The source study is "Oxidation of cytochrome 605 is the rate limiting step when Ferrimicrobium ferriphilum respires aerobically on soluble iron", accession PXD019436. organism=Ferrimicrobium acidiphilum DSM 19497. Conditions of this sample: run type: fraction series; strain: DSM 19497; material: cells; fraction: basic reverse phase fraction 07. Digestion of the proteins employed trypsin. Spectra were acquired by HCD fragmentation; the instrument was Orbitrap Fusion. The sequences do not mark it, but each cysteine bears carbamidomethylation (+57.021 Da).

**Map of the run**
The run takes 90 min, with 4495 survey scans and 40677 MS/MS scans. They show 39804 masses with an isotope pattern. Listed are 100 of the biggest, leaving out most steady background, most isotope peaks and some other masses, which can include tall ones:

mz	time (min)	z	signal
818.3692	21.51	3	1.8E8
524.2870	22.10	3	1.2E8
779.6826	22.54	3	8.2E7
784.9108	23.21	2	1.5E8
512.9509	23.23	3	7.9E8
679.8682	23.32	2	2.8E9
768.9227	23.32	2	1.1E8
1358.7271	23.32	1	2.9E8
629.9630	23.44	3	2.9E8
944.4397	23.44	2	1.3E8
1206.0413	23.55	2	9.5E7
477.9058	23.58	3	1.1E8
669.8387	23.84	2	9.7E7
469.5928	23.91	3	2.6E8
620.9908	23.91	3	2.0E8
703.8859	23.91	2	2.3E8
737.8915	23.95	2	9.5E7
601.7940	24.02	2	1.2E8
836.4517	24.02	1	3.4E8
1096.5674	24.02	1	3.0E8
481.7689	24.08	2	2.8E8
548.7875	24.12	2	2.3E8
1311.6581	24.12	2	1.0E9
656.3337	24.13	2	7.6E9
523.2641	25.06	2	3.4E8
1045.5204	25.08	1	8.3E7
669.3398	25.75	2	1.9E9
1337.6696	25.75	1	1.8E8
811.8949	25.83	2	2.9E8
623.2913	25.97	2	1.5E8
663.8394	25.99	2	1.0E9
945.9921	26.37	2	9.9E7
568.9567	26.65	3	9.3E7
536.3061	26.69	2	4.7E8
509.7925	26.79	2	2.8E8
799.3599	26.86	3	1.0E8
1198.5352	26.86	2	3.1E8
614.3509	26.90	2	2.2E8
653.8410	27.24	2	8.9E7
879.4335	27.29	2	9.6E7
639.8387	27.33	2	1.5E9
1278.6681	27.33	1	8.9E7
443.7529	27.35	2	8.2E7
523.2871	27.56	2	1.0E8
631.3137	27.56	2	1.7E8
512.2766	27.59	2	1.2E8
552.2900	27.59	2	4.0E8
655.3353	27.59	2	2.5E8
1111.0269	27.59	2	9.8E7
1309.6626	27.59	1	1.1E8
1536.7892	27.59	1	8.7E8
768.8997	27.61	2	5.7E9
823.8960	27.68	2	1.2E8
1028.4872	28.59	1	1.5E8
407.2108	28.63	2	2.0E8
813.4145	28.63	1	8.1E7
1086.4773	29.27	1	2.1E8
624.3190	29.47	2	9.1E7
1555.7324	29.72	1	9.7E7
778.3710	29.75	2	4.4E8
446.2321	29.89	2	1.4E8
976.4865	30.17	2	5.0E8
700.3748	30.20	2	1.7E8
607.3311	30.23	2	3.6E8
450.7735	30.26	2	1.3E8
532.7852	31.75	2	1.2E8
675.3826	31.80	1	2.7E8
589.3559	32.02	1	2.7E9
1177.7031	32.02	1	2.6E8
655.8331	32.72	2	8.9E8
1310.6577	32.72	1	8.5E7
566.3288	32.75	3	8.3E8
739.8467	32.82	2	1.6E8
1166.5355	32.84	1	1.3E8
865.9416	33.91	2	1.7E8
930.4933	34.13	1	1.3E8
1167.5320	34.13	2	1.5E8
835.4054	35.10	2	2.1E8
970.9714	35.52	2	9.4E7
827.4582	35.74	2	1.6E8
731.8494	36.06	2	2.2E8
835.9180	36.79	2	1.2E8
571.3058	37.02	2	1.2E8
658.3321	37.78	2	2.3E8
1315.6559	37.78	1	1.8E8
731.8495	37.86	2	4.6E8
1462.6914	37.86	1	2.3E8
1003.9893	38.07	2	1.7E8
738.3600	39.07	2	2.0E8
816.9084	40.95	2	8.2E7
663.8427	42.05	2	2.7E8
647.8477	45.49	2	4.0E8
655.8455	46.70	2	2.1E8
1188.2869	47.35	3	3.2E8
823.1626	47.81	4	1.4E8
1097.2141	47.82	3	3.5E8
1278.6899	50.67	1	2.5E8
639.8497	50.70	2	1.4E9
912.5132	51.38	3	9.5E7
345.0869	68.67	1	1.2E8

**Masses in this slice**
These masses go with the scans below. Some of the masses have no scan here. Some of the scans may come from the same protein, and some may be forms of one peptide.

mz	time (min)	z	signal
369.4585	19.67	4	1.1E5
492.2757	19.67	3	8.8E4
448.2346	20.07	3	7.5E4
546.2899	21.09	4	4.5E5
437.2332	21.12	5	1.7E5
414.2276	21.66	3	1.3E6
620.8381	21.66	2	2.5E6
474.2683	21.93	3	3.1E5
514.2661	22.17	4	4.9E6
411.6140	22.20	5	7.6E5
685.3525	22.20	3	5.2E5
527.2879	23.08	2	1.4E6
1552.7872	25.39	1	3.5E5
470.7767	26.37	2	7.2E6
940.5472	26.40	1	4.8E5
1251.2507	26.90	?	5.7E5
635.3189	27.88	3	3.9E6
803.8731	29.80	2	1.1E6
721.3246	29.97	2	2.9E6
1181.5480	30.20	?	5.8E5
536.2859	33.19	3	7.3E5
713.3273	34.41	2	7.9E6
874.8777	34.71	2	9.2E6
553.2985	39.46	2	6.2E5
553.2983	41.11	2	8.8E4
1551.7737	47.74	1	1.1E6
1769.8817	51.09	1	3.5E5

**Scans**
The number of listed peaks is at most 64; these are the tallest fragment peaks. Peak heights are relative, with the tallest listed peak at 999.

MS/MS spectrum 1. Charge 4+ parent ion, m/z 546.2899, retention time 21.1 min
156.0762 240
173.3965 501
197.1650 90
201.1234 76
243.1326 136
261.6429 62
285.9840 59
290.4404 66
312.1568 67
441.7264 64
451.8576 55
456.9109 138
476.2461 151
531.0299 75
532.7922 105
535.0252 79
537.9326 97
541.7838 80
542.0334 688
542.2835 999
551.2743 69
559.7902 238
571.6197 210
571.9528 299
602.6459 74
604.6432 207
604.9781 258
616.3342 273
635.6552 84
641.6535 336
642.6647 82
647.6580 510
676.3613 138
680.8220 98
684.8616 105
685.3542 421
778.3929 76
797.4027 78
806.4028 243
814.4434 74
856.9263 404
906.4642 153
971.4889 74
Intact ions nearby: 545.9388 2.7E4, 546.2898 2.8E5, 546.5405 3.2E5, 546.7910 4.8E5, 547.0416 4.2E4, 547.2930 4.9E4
Fragment assignments: y1 +H (156.0762), y8^2+ (441.7264), y10^2+ +HV (559.7902), y11^2+ +L (616.3342), y12^2+ +H (684.8616), y12^3+ (456.9109), y15^2+ +GGE (806.4028), y15^3+ (537.9326), y16^2+ +T (856.9263), y16^3+ (571.6197), y17^2+ +V (906.4642), y17^3+ (604.6432), y18^3+ +E (647.6580), y19^3+ +I (685.3542), b9^2+ (476.2461), b10^2+ +L (532.7922), b19^3+ (676.3613), y10-17^2+ (551.2743), b8-17 (797.4027), precursor-18^4+ (541.7838), precursor-17^4+ (542.0334), internal VT (201.1234), internal IE (243.1326), precursor-17^4+ M+1 (542.2835), y16^3+ M+1 (571.9528), y17^3+ M+1 (604.9781)
Match: KIEVTGGEHLHVRPVSEGTH
Confidence in the match: 99%
Runners-up: n/a
Source protein: Ribonuclease D (rnd, A0A0D8FRB8)

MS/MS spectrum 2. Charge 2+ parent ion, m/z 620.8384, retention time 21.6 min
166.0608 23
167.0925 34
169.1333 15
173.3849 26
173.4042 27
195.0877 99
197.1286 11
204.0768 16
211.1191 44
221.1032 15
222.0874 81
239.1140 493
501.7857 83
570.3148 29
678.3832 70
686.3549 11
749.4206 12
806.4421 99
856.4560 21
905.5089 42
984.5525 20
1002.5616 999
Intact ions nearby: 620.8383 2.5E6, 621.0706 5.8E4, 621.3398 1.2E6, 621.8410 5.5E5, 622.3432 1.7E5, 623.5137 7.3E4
Fragment assignments: y6 (678.3832), y7 +A (749.4206), y8 +G (806.4421), y9 +V (905.5089), y10 +P (1002.5616), y10^2+ (501.7857), y11^2+ +H (570.3148), b2 +TH (239.1140), y10-18 (984.5525), b2-18 (221.1032), a2 (211.1191), internal PV-28 (169.1333), internal PV (197.1286)
Match: THPVGAPTYGLK
Confidence in the match: 99%
Runners-up: n/a
Source protein: Penicillin-binding protein PbpB (pbpB1, A0A0D8FXR8)

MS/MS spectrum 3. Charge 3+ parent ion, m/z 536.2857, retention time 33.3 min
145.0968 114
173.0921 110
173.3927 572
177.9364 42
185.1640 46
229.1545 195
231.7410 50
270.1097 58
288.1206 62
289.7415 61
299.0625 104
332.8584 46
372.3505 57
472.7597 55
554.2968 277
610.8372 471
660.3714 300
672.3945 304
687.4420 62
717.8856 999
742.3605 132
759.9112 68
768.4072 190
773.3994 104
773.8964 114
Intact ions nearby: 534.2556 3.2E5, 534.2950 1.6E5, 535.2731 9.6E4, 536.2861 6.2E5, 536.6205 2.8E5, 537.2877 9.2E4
Fragment assignments: y7^2+ (472.7597), y8^2+ +Y (554.2968), y9^2+ +L (610.8372), y10^2+ +V (660.3714), y11^2+ +D (717.8856), y12^2+ +T (768.4072), b2 +AT (173.0921), b3 +D (288.1206), b3-18 (270.1097), a2 (145.0968)
Match: ATDVLYLEELERR
Confidence in the match: 99%
Runners-up: n/a
Source protein: Ribonuclease D (rnd, A0A0D8FRB8)

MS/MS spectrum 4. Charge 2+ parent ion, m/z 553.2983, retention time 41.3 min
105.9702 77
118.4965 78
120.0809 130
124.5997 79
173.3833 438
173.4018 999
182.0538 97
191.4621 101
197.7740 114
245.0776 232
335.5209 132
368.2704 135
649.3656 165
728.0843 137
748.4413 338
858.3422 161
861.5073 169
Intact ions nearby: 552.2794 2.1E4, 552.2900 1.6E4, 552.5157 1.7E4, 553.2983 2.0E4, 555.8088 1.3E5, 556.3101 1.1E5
Fragment assignments: y5 (649.3656), y6 +V (748.4413), y7 +I (861.5073), b2 +DE (245.0776), imm(F) (120.0809)
Match: DEIVDFVIR
Confidence in the match: 90%
Runners-up: n/a
Source protein: Ribonuclease D (rnd, A0A0D8FRB8)

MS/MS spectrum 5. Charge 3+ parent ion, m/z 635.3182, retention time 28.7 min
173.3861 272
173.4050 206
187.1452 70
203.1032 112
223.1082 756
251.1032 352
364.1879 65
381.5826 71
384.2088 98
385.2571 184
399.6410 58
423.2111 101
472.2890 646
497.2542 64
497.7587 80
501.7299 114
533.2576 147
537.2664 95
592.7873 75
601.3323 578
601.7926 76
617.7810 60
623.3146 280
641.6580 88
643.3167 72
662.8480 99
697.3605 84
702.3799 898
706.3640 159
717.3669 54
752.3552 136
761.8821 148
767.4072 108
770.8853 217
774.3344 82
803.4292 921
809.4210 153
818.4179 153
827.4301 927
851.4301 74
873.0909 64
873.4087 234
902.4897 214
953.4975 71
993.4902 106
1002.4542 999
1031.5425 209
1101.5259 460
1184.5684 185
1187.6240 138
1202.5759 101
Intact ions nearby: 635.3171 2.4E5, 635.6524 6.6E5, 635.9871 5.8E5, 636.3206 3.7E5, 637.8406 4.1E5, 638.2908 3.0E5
Fragment assignments: y3 +PLR (385.2571), y4 +S (472.2890), y5 +E (601.3323), y6 +T (702.3799), y7 +T (803.4292), y8 +V (902.4897), y9 +E (1031.5425), y11 +GV (1187.6240), y12^2+ +H (662.8480), y13^2+ +S (706.3640), y14^2+ +Q[Deamidated] (770.8853), y15^2+ +L (827.4301), b2 +SY (251.1032), b3 +L (364.1879), b7 (774.3344), b8 +V (873.4087), b9 +E (1002.4542), b9^2+ (501.7299), b10 +V (1101.5259), b11 +T (1202.5759), b11^2+ (601.7926), y13-18^2+ (697.3605), y14-18^2+ (761.8821), y15-18^2+ (818.4179), b11-18 (1184.5684), b11-18^2+ (592.7873), a2 (223.1082), internal TT (203.1032)
Match: SYLQ[Deamidated]SHGVEVTTESPLR
Confidence in the match: 99%
Runners-up: n/a
Source protein: Pseudomonalisin (pcp4, A0A0D8FTV2)

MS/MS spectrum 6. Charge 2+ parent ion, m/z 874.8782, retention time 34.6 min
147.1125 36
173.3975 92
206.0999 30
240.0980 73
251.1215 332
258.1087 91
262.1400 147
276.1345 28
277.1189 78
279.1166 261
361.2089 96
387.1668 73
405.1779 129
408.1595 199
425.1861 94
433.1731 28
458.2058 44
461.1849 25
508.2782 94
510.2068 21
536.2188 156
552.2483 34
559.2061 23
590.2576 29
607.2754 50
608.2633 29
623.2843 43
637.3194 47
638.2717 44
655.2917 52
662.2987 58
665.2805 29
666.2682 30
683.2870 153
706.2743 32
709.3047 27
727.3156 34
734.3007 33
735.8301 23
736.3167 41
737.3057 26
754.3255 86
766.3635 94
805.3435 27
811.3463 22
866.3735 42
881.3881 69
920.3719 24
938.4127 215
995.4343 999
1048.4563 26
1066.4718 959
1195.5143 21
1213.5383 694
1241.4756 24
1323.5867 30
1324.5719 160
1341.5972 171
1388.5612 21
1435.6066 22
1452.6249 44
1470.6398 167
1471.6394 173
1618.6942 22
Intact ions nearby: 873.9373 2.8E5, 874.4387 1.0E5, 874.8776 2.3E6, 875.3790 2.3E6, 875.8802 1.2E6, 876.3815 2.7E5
Fragment assignments: y1 +K (147.1125), y2 +D (262.1400), y3 +V (361.2089), y4 +F (508.2782), y5 +E (637.3194), y6 +E (766.3635), y7 +D (881.3881), y8 +G (938.4127), y9 +G (995.4343), y10 +A (1066.4718), y11 +F (1213.5383), y11^2+ (607.2754), y12 +Q (1341.5972), y13 +E (1470.6398), y13^2+ (735.8301), b2 +MF (279.1166), b3 +E (408.1595), b4 +Q (536.2188), b5 +F (683.2870), b6 +A (754.3255), b7 +G (811.3463), b11 (1241.4756), b12 +F (1388.5612), y10-18 (1048.4563), y12-18 (1323.5867), y12-17 (1324.5719), y12-18^2+ (662.2987), y13-18 (1452.6249), y13-17^2+ (727.3156), b5-18 (665.2805), b6-18 (736.3167), a2 (251.1215), a5 (655.2917), precursor-17^2+ (866.3735), internal EQ-18 (240.0980), internal EQ (258.1087), internal QF (276.1345), internal FE (277.1189), internal FEQ-18 (387.1668), internal FEQ (405.1779), internal FEQF (552.2483), y13 M+1 (1471.6394)
Match: MFEQFAGGDEEFVDK
Confidence in the match: 99%
Runners-up: n/a
Source protein: ATP-binding protein (FEAC_07720, A0A0D8FVM5)

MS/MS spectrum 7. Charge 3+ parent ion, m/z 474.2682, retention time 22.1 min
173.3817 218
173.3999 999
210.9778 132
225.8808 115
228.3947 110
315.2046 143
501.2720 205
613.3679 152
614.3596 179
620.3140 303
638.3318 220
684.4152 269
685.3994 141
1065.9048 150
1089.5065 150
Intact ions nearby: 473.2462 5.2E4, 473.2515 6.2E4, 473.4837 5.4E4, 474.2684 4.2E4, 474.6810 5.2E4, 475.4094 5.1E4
Fragment assignments: y3 +PAK (315.2046), y6 +LNA (613.3679), y7 +A (684.4152), b7 (638.3318), b7-18 (620.3140)
Match: HLAAGSTVALNAPAK
Confidence in the match: 90%
Runners-up: n/a
Source protein: Penicillin-binding protein PbpB (pbpB1, A0A0D8FXR8)

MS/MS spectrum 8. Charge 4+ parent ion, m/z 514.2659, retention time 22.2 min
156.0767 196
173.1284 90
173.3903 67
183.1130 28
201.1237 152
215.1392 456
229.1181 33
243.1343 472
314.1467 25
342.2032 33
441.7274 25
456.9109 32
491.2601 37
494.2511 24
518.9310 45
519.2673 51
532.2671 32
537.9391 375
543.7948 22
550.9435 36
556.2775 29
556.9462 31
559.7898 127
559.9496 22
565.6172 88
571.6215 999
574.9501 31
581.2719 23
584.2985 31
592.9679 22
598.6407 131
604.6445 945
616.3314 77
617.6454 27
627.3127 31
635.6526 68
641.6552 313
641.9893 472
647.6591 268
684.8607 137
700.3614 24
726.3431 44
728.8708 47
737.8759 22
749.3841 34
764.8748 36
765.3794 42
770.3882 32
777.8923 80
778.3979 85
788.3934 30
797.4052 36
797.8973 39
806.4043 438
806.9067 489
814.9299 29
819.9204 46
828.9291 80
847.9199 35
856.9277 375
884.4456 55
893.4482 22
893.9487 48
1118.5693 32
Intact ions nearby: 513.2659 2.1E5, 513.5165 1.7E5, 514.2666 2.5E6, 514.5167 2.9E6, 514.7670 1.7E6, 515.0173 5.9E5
Against scan 1, this peptide measures about 128.10 Da lighter. Recurring here: that scan's y12^2+, y12^3+, y15^2+, y15^3+, y16^2+, y16^3+, y17^3+ and y18^3+.
Fragment assignments: y1 +H (156.0767), y3 +GT (314.1467), y7 (726.3431), y8^2+ +R (441.7274), y9^2+ +V (491.2601), y10 +H (1118.5693), y10^2+ (559.7898), y11^2+ +L (616.3314), y12^2+ +H (684.8607), y12^3+ (456.9109), y13^2+ +E (749.3841), y14^2+ +G (777.8923), y14^3+ (518.9310), y15^2+ +G (806.4043), y15^3+ (537.9391), y16^2+ +T (856.9277), y16^3+ (571.6215), y17^3+ +V (604.6445), y18^3+ +E (647.6591), b2 +IE (243.1343), b3 +V (342.2032), y15-18^2+ (797.4052), y15-17^2+ (797.8973), y16-18^2+ (847.9199), a2 (215.1392), internal VT-28 (173.1284), internal VT-18 (183.1130), internal VT (201.1237), internal EV (229.1181), y14^3+ M+1 (519.2673), y14^2+ M+1 (778.3979), y15^2+ M+1 (806.9067)
Match: IEVTGGEHLHVRPVSEGTH
Confidence in the match: 99%
Runners-up: n/a
Source protein: Ribonuclease D (rnd, A0A0D8FRB8)

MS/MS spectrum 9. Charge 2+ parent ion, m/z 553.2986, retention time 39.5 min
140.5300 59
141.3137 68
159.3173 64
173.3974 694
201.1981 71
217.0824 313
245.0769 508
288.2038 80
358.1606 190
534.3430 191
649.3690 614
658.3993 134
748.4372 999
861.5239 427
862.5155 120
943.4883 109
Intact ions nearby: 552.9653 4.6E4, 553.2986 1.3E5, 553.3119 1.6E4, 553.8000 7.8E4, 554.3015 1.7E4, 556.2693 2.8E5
Same precursor as scan 4, but 2 min earlier. The peaks in common include that scan's b2, y5, y6 and y7.
Fragment assignments: y2 +IR (288.2038), y4 +FV (534.3430), y5 +D (649.3690), y6 +V (748.4372), y7 +I (861.5239), b2 +DE (245.0769), b3 +I (358.1606), a2 (217.0824)
Match: DEIVDFVIR
Confidence in the match: 99%
Runners-up: n/a
Source protein: Ribonuclease D (rnd, A0A0D8FRB8)

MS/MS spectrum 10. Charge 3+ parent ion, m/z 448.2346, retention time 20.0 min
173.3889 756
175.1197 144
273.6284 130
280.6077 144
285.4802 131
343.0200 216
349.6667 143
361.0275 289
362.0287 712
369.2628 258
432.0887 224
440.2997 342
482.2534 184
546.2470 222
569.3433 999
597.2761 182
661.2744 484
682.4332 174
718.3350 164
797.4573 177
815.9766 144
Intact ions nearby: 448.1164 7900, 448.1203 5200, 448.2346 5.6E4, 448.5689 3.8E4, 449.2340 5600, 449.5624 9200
Fragment assignments: y1 +R (175.1197), y4 +SM[Oxidation]H (546.2470), y4^2+ (273.6284), y5 +D (661.2744), b3 +RIV (369.2628), b4 +A (440.2997), b5 +E (569.3433), b6 +L (682.4332), b7 +D (797.4573), y5-64 (597.2761)
Match: RIVAELDSM[Oxidation]HR
Confidence in the match: 99%
Runners-up: n/a
Source protein: Ribonuclease D (rnd, A0A0D8FRB8)

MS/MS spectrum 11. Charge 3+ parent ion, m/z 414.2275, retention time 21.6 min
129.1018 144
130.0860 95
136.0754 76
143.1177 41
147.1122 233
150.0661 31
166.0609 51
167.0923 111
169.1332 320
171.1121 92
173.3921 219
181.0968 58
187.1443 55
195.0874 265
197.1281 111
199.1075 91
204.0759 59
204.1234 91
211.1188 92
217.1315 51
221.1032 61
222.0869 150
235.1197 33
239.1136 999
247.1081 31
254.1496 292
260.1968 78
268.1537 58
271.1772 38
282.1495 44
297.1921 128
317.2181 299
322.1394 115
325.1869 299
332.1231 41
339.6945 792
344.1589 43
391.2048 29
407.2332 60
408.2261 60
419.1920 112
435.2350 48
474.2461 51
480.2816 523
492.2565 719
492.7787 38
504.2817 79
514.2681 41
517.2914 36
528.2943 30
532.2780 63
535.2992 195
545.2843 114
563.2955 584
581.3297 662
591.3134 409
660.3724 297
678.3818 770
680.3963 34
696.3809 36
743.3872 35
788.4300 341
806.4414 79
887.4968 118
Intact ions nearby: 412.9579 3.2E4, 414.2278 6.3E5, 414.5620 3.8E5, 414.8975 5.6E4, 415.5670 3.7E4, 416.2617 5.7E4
Same neutral mass as scan 2, in a different charge state and at about the same time. Recurring here: that scan's b2, y6 and y8.
Fragment assignments: y1 +K (147.1122), y2 +L (260.1968), y3 +G (317.2181), y4 +Y (480.2816), y5 +T (581.3297), y6 +P (678.3818), y6^2+ (339.6945), y8 +GA (806.4414), b2 +TH (239.1136), b4 +PV (435.2350), b5 +G (492.2565), b6 +A (563.2955), b6^2+ (282.1495), y1-18 (129.1018), y1-17 (130.0860), y6-18 (660.3724), y8-18 (788.4300), y9-18 (887.4968), y10-18^2+ (492.7787), b2-18 (221.1032), b5-18 (474.2461), b6-18 (545.2843), b8-18 (743.3872), a2 (211.1188), a6 (535.2992), precursor-18^3+ (408.2261), internal GL-28 (143.1177), internal PV-28 (169.1332), internal GL (171.1121), internal PT-18 (181.0968), internal PV (197.1281), internal PT (199.1075), internal HP (235.1197), internal PVG (254.1496), internal TYG (322.1394), internal PVGA (325.1869), internal PTYG (419.1920), internal PTYGL (532.2780), imm(Y) (136.0754)
Match: THPVGAPTYGLK
Confidence in the match: 99%
Runners-up: n/a
Source protein: Penicillin-binding protein PbpB (pbpB1, A0A0D8FXR8)

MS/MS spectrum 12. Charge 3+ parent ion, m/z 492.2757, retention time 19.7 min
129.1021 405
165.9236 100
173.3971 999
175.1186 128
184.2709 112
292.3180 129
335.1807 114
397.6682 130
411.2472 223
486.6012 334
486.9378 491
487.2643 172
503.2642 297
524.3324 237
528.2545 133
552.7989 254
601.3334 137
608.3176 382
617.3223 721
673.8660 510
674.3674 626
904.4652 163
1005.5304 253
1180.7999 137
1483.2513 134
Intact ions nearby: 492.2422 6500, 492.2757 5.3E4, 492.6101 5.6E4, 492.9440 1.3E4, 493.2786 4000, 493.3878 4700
Fragment assignments: y1 +R (175.1186), y3 +HV (411.2472), y4 +L (524.3324), y8 (904.4652), y9 +T (1005.5304), y9^2+ (503.2642), y10^2+ +V (552.7989), y11^2+ +E (617.3223), y12^2+ +I (673.8660), y11-18^2+ (608.3176), precursor-17^3+ (486.6012), precursor-17^3+ M+1 (486.9378), y12^2+ M+1 (674.3674)
Match: KIEVTGGEHLHVR
Confidence in the match: 99%
Runners-up: n/a
Source protein: Ribonuclease D (rnd, A0A0D8FRB8)

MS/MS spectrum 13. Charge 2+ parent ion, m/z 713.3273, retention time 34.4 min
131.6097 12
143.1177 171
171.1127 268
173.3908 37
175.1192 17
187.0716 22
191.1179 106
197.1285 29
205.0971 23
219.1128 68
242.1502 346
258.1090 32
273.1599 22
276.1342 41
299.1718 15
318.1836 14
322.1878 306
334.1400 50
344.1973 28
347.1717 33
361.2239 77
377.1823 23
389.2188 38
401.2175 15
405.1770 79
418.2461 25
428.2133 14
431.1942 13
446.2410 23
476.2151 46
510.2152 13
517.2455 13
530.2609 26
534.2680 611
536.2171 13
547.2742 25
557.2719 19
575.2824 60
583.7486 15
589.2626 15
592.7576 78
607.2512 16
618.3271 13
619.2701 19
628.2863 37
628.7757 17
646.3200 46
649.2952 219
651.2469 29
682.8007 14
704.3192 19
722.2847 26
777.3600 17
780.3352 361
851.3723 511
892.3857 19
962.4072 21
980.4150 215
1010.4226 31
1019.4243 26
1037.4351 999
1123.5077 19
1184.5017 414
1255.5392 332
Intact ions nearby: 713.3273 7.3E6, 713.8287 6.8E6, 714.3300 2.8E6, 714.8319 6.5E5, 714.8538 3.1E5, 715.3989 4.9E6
Fragment assignments: y1 +R (175.1192), y2 +F (322.1878), y4 +PD (534.2680), y5 +D (649.2952), y6 +M (780.3352), y7 +A (851.3723), y8 +E (980.4150), y9 +G (1037.4351), y10 +F (1184.5017), y10^2+ (592.7576), y11 +A (1255.5392), b2 +AV (171.1127), b3 +A (242.1502), b4 +F (389.2188), b5 +G (446.2410), b6 +E (575.2824), b7 +A (646.3200), b8 +M (777.3600), b9 +D (892.3857), y4-17 (517.2455), y8-18 (962.4072), y9-18 (1019.4243), y9-18^2+ (510.2152), y10-18^2+ (583.7486), y11-18^2+ (619.2701), b6-18 (557.2719), a2 (143.1177), a4 (361.2239), a5 (418.2461), a7 (618.3271), precursor-18^2+ (704.3192), internal GE (187.0716), internal AF-28 (191.1179), internal FG (205.0971), internal AF (219.1128), internal GEA (258.1090), internal AFG (276.1342), internal VAF (318.1836), internal FGE (334.1400), internal AFGE (405.1770)
Match: AVAFGEAMDPDFR
Confidence in the match: 99%
Runners-up: n/a
Source protein: Serine hydroxymethyltransferase (glyA, A0A0D8FYN4)

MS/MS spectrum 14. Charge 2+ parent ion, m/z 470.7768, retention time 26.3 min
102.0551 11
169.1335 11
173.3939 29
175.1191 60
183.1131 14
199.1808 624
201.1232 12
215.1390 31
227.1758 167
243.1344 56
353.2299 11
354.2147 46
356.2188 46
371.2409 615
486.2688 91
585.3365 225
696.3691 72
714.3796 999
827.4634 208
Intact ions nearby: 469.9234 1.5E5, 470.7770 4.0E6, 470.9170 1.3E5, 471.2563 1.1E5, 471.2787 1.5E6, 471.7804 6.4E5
Fragment assignments: y1 +R (175.1191), y3 +PV (371.2409), y4 +D (486.2688), y5 +V (585.3365), y6 +E (714.3796), y7 +I (827.4634), b2 +II (227.1758), b3 +E (356.2188), y3-18 (353.2299), y3-17 (354.2147), y6-18 (696.3691), a2 (199.1808), internal IE-28 (215.1390), internal IE (243.1344), imm(E) (102.0551)
Match: IIEVDPVR
Confidence in the match: 99%
Runners-up: n/a
Source protein: Serine hydroxymethyltransferase (glyA, A0A0D8FYN4)

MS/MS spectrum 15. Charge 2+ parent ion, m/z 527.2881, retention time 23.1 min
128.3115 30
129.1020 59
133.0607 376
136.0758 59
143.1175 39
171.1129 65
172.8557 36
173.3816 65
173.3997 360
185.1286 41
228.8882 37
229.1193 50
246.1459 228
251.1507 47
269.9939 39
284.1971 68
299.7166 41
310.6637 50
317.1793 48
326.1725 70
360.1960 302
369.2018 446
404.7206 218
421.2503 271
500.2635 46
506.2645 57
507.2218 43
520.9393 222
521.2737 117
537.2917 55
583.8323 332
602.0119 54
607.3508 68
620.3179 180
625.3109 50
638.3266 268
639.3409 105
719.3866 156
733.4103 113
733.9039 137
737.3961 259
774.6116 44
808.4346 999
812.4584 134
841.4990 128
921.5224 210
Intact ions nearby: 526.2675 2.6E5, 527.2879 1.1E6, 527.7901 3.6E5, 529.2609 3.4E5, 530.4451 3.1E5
Fragment assignments: y1 +N (133.0607), y2 +L (246.1459), y3 +A (317.1793), b2 +HL (251.1507), b7 (638.3266), b8 +V (737.3961), b8^2+ (369.2018), b9 +A (808.4346), b9^2+ (404.7206), b10 +L (921.5224), y2-17 (229.1193), b7-18 (620.3179), b7-18^2+ (310.6637), b8-18 (719.3866), b8-18^2+ (360.1960), internal VA-28 (143.1175), internal VA (171.1129), internal LA (185.1286), internal VAL (284.1971)
Match: HLAAGSTVALN
Confidence in the match: 99%
Runners-up: n/a
Source protein: Penicillin-binding protein PbpB (pbpB1, A0A0D8FXR8)

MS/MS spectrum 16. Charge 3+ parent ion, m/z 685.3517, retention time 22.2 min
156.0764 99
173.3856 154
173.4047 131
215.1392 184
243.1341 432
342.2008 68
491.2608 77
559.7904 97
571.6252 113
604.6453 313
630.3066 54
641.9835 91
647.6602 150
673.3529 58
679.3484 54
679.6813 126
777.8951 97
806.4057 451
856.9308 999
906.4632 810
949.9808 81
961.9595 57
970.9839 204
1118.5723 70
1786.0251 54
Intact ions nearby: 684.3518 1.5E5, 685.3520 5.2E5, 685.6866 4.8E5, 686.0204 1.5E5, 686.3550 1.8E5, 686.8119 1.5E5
Same neutral mass as scan 8, in a different charge state and at about the same time. The peaks in common include that scan's y10, y10^2+, y14^2+, y15^2+, y16^2+, y16^3+, y17^3+ and y18^3+.
Fragment assignments: y1 +H (156.0764), y9^2+ (491.2608), y10 +H (1118.5723), y10^2+ (559.7904), y14^2+ (777.8951), y15^2+ +G (806.4057), y16^2+ +T (856.9308), y16^3+ (571.6252), y17^2+ +V (906.4632), y17^3+ (604.6453), y18^2+ +E (970.9839), y18^3+ (647.6602), b2 +IE (243.1341), b3 +V (342.2008), a2 (215.1392), precursor-18^3+ (679.3484), precursor-17^3+ (679.6813)
Match: IEVTGGEHLHVRPVSEGTH
Confidence in the match: 90%
Runners-up: n/a
Source protein: Ribonuclease D (rnd, A0A0D8FRB8)

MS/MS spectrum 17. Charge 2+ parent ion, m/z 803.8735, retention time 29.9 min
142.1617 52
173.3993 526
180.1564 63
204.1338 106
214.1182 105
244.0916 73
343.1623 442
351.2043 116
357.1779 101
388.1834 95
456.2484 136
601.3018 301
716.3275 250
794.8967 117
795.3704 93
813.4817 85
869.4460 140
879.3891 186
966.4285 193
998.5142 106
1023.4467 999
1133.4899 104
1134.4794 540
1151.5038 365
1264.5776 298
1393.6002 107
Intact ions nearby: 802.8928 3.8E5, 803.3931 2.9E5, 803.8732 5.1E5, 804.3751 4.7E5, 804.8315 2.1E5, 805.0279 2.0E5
Fragment assignments: y2 +GK (204.1338), y3 +F (351.2043), y5 +SY (601.3018), y6 +N[Deamidated] (716.3275), y7 +Y (879.3891), y8 +S (966.4285), y9 +G (1023.4467), y10 +Q (1151.5038), y11 +L (1264.5776), b2 +VN (214.1182), b3 +Q[Deamidated] (343.1623), b4 +L (456.2484), y10-18 (1133.4899), y10-17 (1134.4794), precursor-17^2+ (795.3704), internal NQ[Deamidated] (244.0916), internal NQ[Deamidated]L (357.1779)
Match: VNQ[Deamidated]LQGSYN[Deamidated]SYFGK
Confidence in the match: 60%
Runners-up: VN[Deamidated]QLQGSYN[Deamidated]SYFGK - 35%
Localization is not certain.
Source protein: Penicillin-binding protein PbpB (pbpB1, A0A0D8FXR8)

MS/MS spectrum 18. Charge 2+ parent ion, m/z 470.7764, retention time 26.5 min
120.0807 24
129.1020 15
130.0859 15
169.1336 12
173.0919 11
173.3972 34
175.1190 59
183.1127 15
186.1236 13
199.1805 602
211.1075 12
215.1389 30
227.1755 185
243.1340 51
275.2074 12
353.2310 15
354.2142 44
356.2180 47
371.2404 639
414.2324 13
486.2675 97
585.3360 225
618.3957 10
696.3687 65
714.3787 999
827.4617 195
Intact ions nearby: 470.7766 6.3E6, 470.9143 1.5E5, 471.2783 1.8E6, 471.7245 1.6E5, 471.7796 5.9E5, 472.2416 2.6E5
The same precursor as scan 14 and at about the same time. Recurring here: scan 14's b2, b3, y1, y3, y4, y5, y6 and y7.
Fragment assignments: y1 +R (175.1190), y3 +PV (371.2404), y4 +D (486.2675), y5 +V (585.3360), y6 +E (714.3787), y7 +I (827.4617), y7^2+ (414.2324), b2 +II (227.1755), b3 +E (356.2180), y3-18 (353.2310), y3-17 (354.2142), y6-18 (696.3687), a2 (199.1805), internal IE-28 (215.1389), internal IE (243.1340)
Match: IIEVDPVR
Confidence in the match: 99%
Runners-up: n/a
Source protein: Serine hydroxymethyltransferase (glyA, A0A0D8FYN4)

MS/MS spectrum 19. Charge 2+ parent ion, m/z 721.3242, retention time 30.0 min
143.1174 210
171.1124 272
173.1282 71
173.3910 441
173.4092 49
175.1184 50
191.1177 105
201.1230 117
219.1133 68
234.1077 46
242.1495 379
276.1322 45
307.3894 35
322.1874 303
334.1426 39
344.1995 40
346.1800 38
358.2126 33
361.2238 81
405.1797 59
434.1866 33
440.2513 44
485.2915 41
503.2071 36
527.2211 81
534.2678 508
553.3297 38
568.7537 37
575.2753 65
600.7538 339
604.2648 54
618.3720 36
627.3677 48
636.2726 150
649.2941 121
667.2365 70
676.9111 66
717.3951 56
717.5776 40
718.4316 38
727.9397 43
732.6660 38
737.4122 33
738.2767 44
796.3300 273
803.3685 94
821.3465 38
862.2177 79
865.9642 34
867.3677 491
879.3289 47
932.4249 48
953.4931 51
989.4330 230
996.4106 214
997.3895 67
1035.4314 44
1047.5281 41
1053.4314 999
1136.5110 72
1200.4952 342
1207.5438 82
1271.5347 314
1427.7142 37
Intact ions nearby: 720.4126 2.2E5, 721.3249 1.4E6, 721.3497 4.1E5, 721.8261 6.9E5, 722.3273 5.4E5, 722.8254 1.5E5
Relative to scan 13, this peptide measures about 15.99 Da heavier. Shared peaks include that scan's b2, b3, y1, y2, y4 and y5. Moved by the same mass: scan 13's y6 to 796.3300, y7 to 867.3677, y8 to 996.4106, y9 to 1053.4314, y10 to 1200.4952.
Fragment assignments: y1 +R (175.1184), y2 +F (322.1874), y4 +PD (534.2678), y5 +D (649.2941), y6 +M[Oxidation] (796.3300), y7 +A (867.3677), y7^2+ (434.1866), y8 +E (996.4106), y9 +G (1053.4314), y9^2+ (527.2211), y10 +F (1200.4952), y10^2+ (600.7538), y11 +A (1271.5347), y11^2+ (636.2726), b2 +AV (171.1124), b3 +A (242.1495), y7-64 (803.3685), y9-64 (989.4330), y10-64^2+ (568.7537), y11-64 (1207.5438), a2 (143.1174), internal AF-28 (191.1177), internal AF (219.1133), internal AFG (276.1322), internal FGE (334.1426), internal AFGE (405.1797)
Match: AVAFGEAM[Oxidation]DPDFR
Confidence in the match: 99%
Runners-up: n/a
Source protein: Serine hydroxymethyltransferase (glyA, A0A0D8FYN4)

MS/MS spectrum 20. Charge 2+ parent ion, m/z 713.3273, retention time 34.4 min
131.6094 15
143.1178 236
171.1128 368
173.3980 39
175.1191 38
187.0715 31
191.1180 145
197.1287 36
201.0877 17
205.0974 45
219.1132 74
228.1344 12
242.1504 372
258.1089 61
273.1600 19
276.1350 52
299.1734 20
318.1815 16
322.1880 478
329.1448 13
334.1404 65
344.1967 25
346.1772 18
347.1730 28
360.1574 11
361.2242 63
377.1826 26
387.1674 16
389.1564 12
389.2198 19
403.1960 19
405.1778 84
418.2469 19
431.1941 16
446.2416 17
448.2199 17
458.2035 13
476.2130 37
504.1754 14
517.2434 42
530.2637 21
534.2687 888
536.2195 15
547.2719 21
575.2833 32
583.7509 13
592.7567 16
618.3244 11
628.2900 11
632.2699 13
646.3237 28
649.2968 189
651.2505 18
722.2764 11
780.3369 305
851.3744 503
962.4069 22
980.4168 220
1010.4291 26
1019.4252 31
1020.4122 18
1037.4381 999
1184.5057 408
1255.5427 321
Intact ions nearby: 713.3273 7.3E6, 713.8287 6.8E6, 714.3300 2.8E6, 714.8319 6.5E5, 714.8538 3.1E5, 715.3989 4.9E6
Same precursor as scan 13 and at about the same time. The peaks in common include that scan's y5, y6, y7, y8, y9, y10, y10^2+ and y11.
Fragment assignments: y1 +R (175.1191), y2 +F (322.1880), y4 +PD (534.2687), y5 +D (649.2968), y6 +M (780.3369), y7 +A (851.3744), y8 +E (980.4168), y9 +G (1037.4381), y10 +F (1184.5057), y10^2+ (592.7567), y11 +A (1255.5427), b2 +AV (171.1128), b3 +A (242.1504), b4 +F (389.2198), b5 +G (446.2416), b6 +E (575.2833), b7 +A (646.3237), y4-17 (517.2434), y5-17 (632.2699), y8-18 (962.4069), y9-18 (1019.4252), y9-17 (1020.4122), y10-18^2+ (583.7509), a2 (143.1178), a4 (361.2242), a5 (418.2469), a7 (618.3244), internal GE (187.0715), internal AF-28 (191.1180), internal EA (201.0877), internal FG (205.0974), internal AF (219.1132), internal GEA (258.1089), internal AFG (276.1350), internal VAF (318.1815), internal FGE (334.1404), internal PDF (360.1574), internal AFGE (405.1778)
Match: AVAFGEAMDPDFR
Confidence in the match: 99%
Runners-up: n/a
Source protein: Serine hydroxymethyltransferase (glyA, A0A0D8FYN4)

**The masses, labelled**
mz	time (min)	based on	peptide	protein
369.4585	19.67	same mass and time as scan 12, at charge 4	KIEVTGGEHLHVR	rnd
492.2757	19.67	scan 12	KIEVTGGEHLHVR	rnd
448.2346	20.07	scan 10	RIVAELDSM[Oxidation]HR	rnd
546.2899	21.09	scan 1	KIEVTGGEHLHVRPVSEGTH	rnd
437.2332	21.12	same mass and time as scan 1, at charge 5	KIEVTGGEHLHVRPVSEGTH	rnd
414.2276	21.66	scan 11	THPVGAPTYGLK	pbpB1
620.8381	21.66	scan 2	THPVGAPTYGLK	pbpB1
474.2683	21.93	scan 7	HLAAGSTVALNAPAK	pbpB1
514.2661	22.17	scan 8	IEVTGGEHLHVRPVSEGTH	rnd
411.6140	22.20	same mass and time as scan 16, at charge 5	IEVTGGEHLHVRPVSEGTH	rnd
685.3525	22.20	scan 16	IEVTGGEHLHVRPVSEGTH	rnd
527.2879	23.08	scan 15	HLAAGSTVALN	pbpB1
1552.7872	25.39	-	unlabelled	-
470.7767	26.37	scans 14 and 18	IIEVDPVR	glyA
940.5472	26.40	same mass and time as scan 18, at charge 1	IIEVDPVR	glyA
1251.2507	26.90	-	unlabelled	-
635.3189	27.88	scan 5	SYLQ[Deamidated]SHGVEVTTESPLR	pcp4
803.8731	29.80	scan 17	VNQ[Deamidated]LQGSYN[Deamidated]SYFGK (site uncertain)	pbpB1
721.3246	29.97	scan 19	AVAFGEAM[Oxidation]DPDFR	glyA
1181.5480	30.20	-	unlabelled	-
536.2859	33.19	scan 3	ATDVLYLEELERR	rnd
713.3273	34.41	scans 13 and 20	AVAFGEAMDPDFR	glyA
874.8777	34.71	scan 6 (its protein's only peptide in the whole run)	MFEQFAGGDEEFVDK	ATP-binding protein (A0A0D8FVM5) (rests on one peptide)
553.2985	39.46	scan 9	DEIVDFVIR	rnd
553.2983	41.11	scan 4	DEIVDFVIR	rnd
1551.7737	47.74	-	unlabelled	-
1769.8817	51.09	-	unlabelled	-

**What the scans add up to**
- Scans 1, 3, 4, 8, 9, 10, 12 and 16: 6 peptides of Ribonuclease D (rnd, A0A0D8FRB8). These scans cover residues 191-213, 372-380 and 407-426 of its 426 residues.
- Scans 2, 7, 11, 15 and 17: 4 peptides of Penicillin-binding protein PbpB (pbpB1, A0A0D8FXR8). These scans cover residues 258-271 and 629-655 of its 691 residues.
- Scans 13, 14, 18, 19 and 20: 2 peptides of Serine hydroxymethyltransferase (glyA, A0A0D8FYN4). These scans cover residues 183-190 and 279-291 of its 426 residues.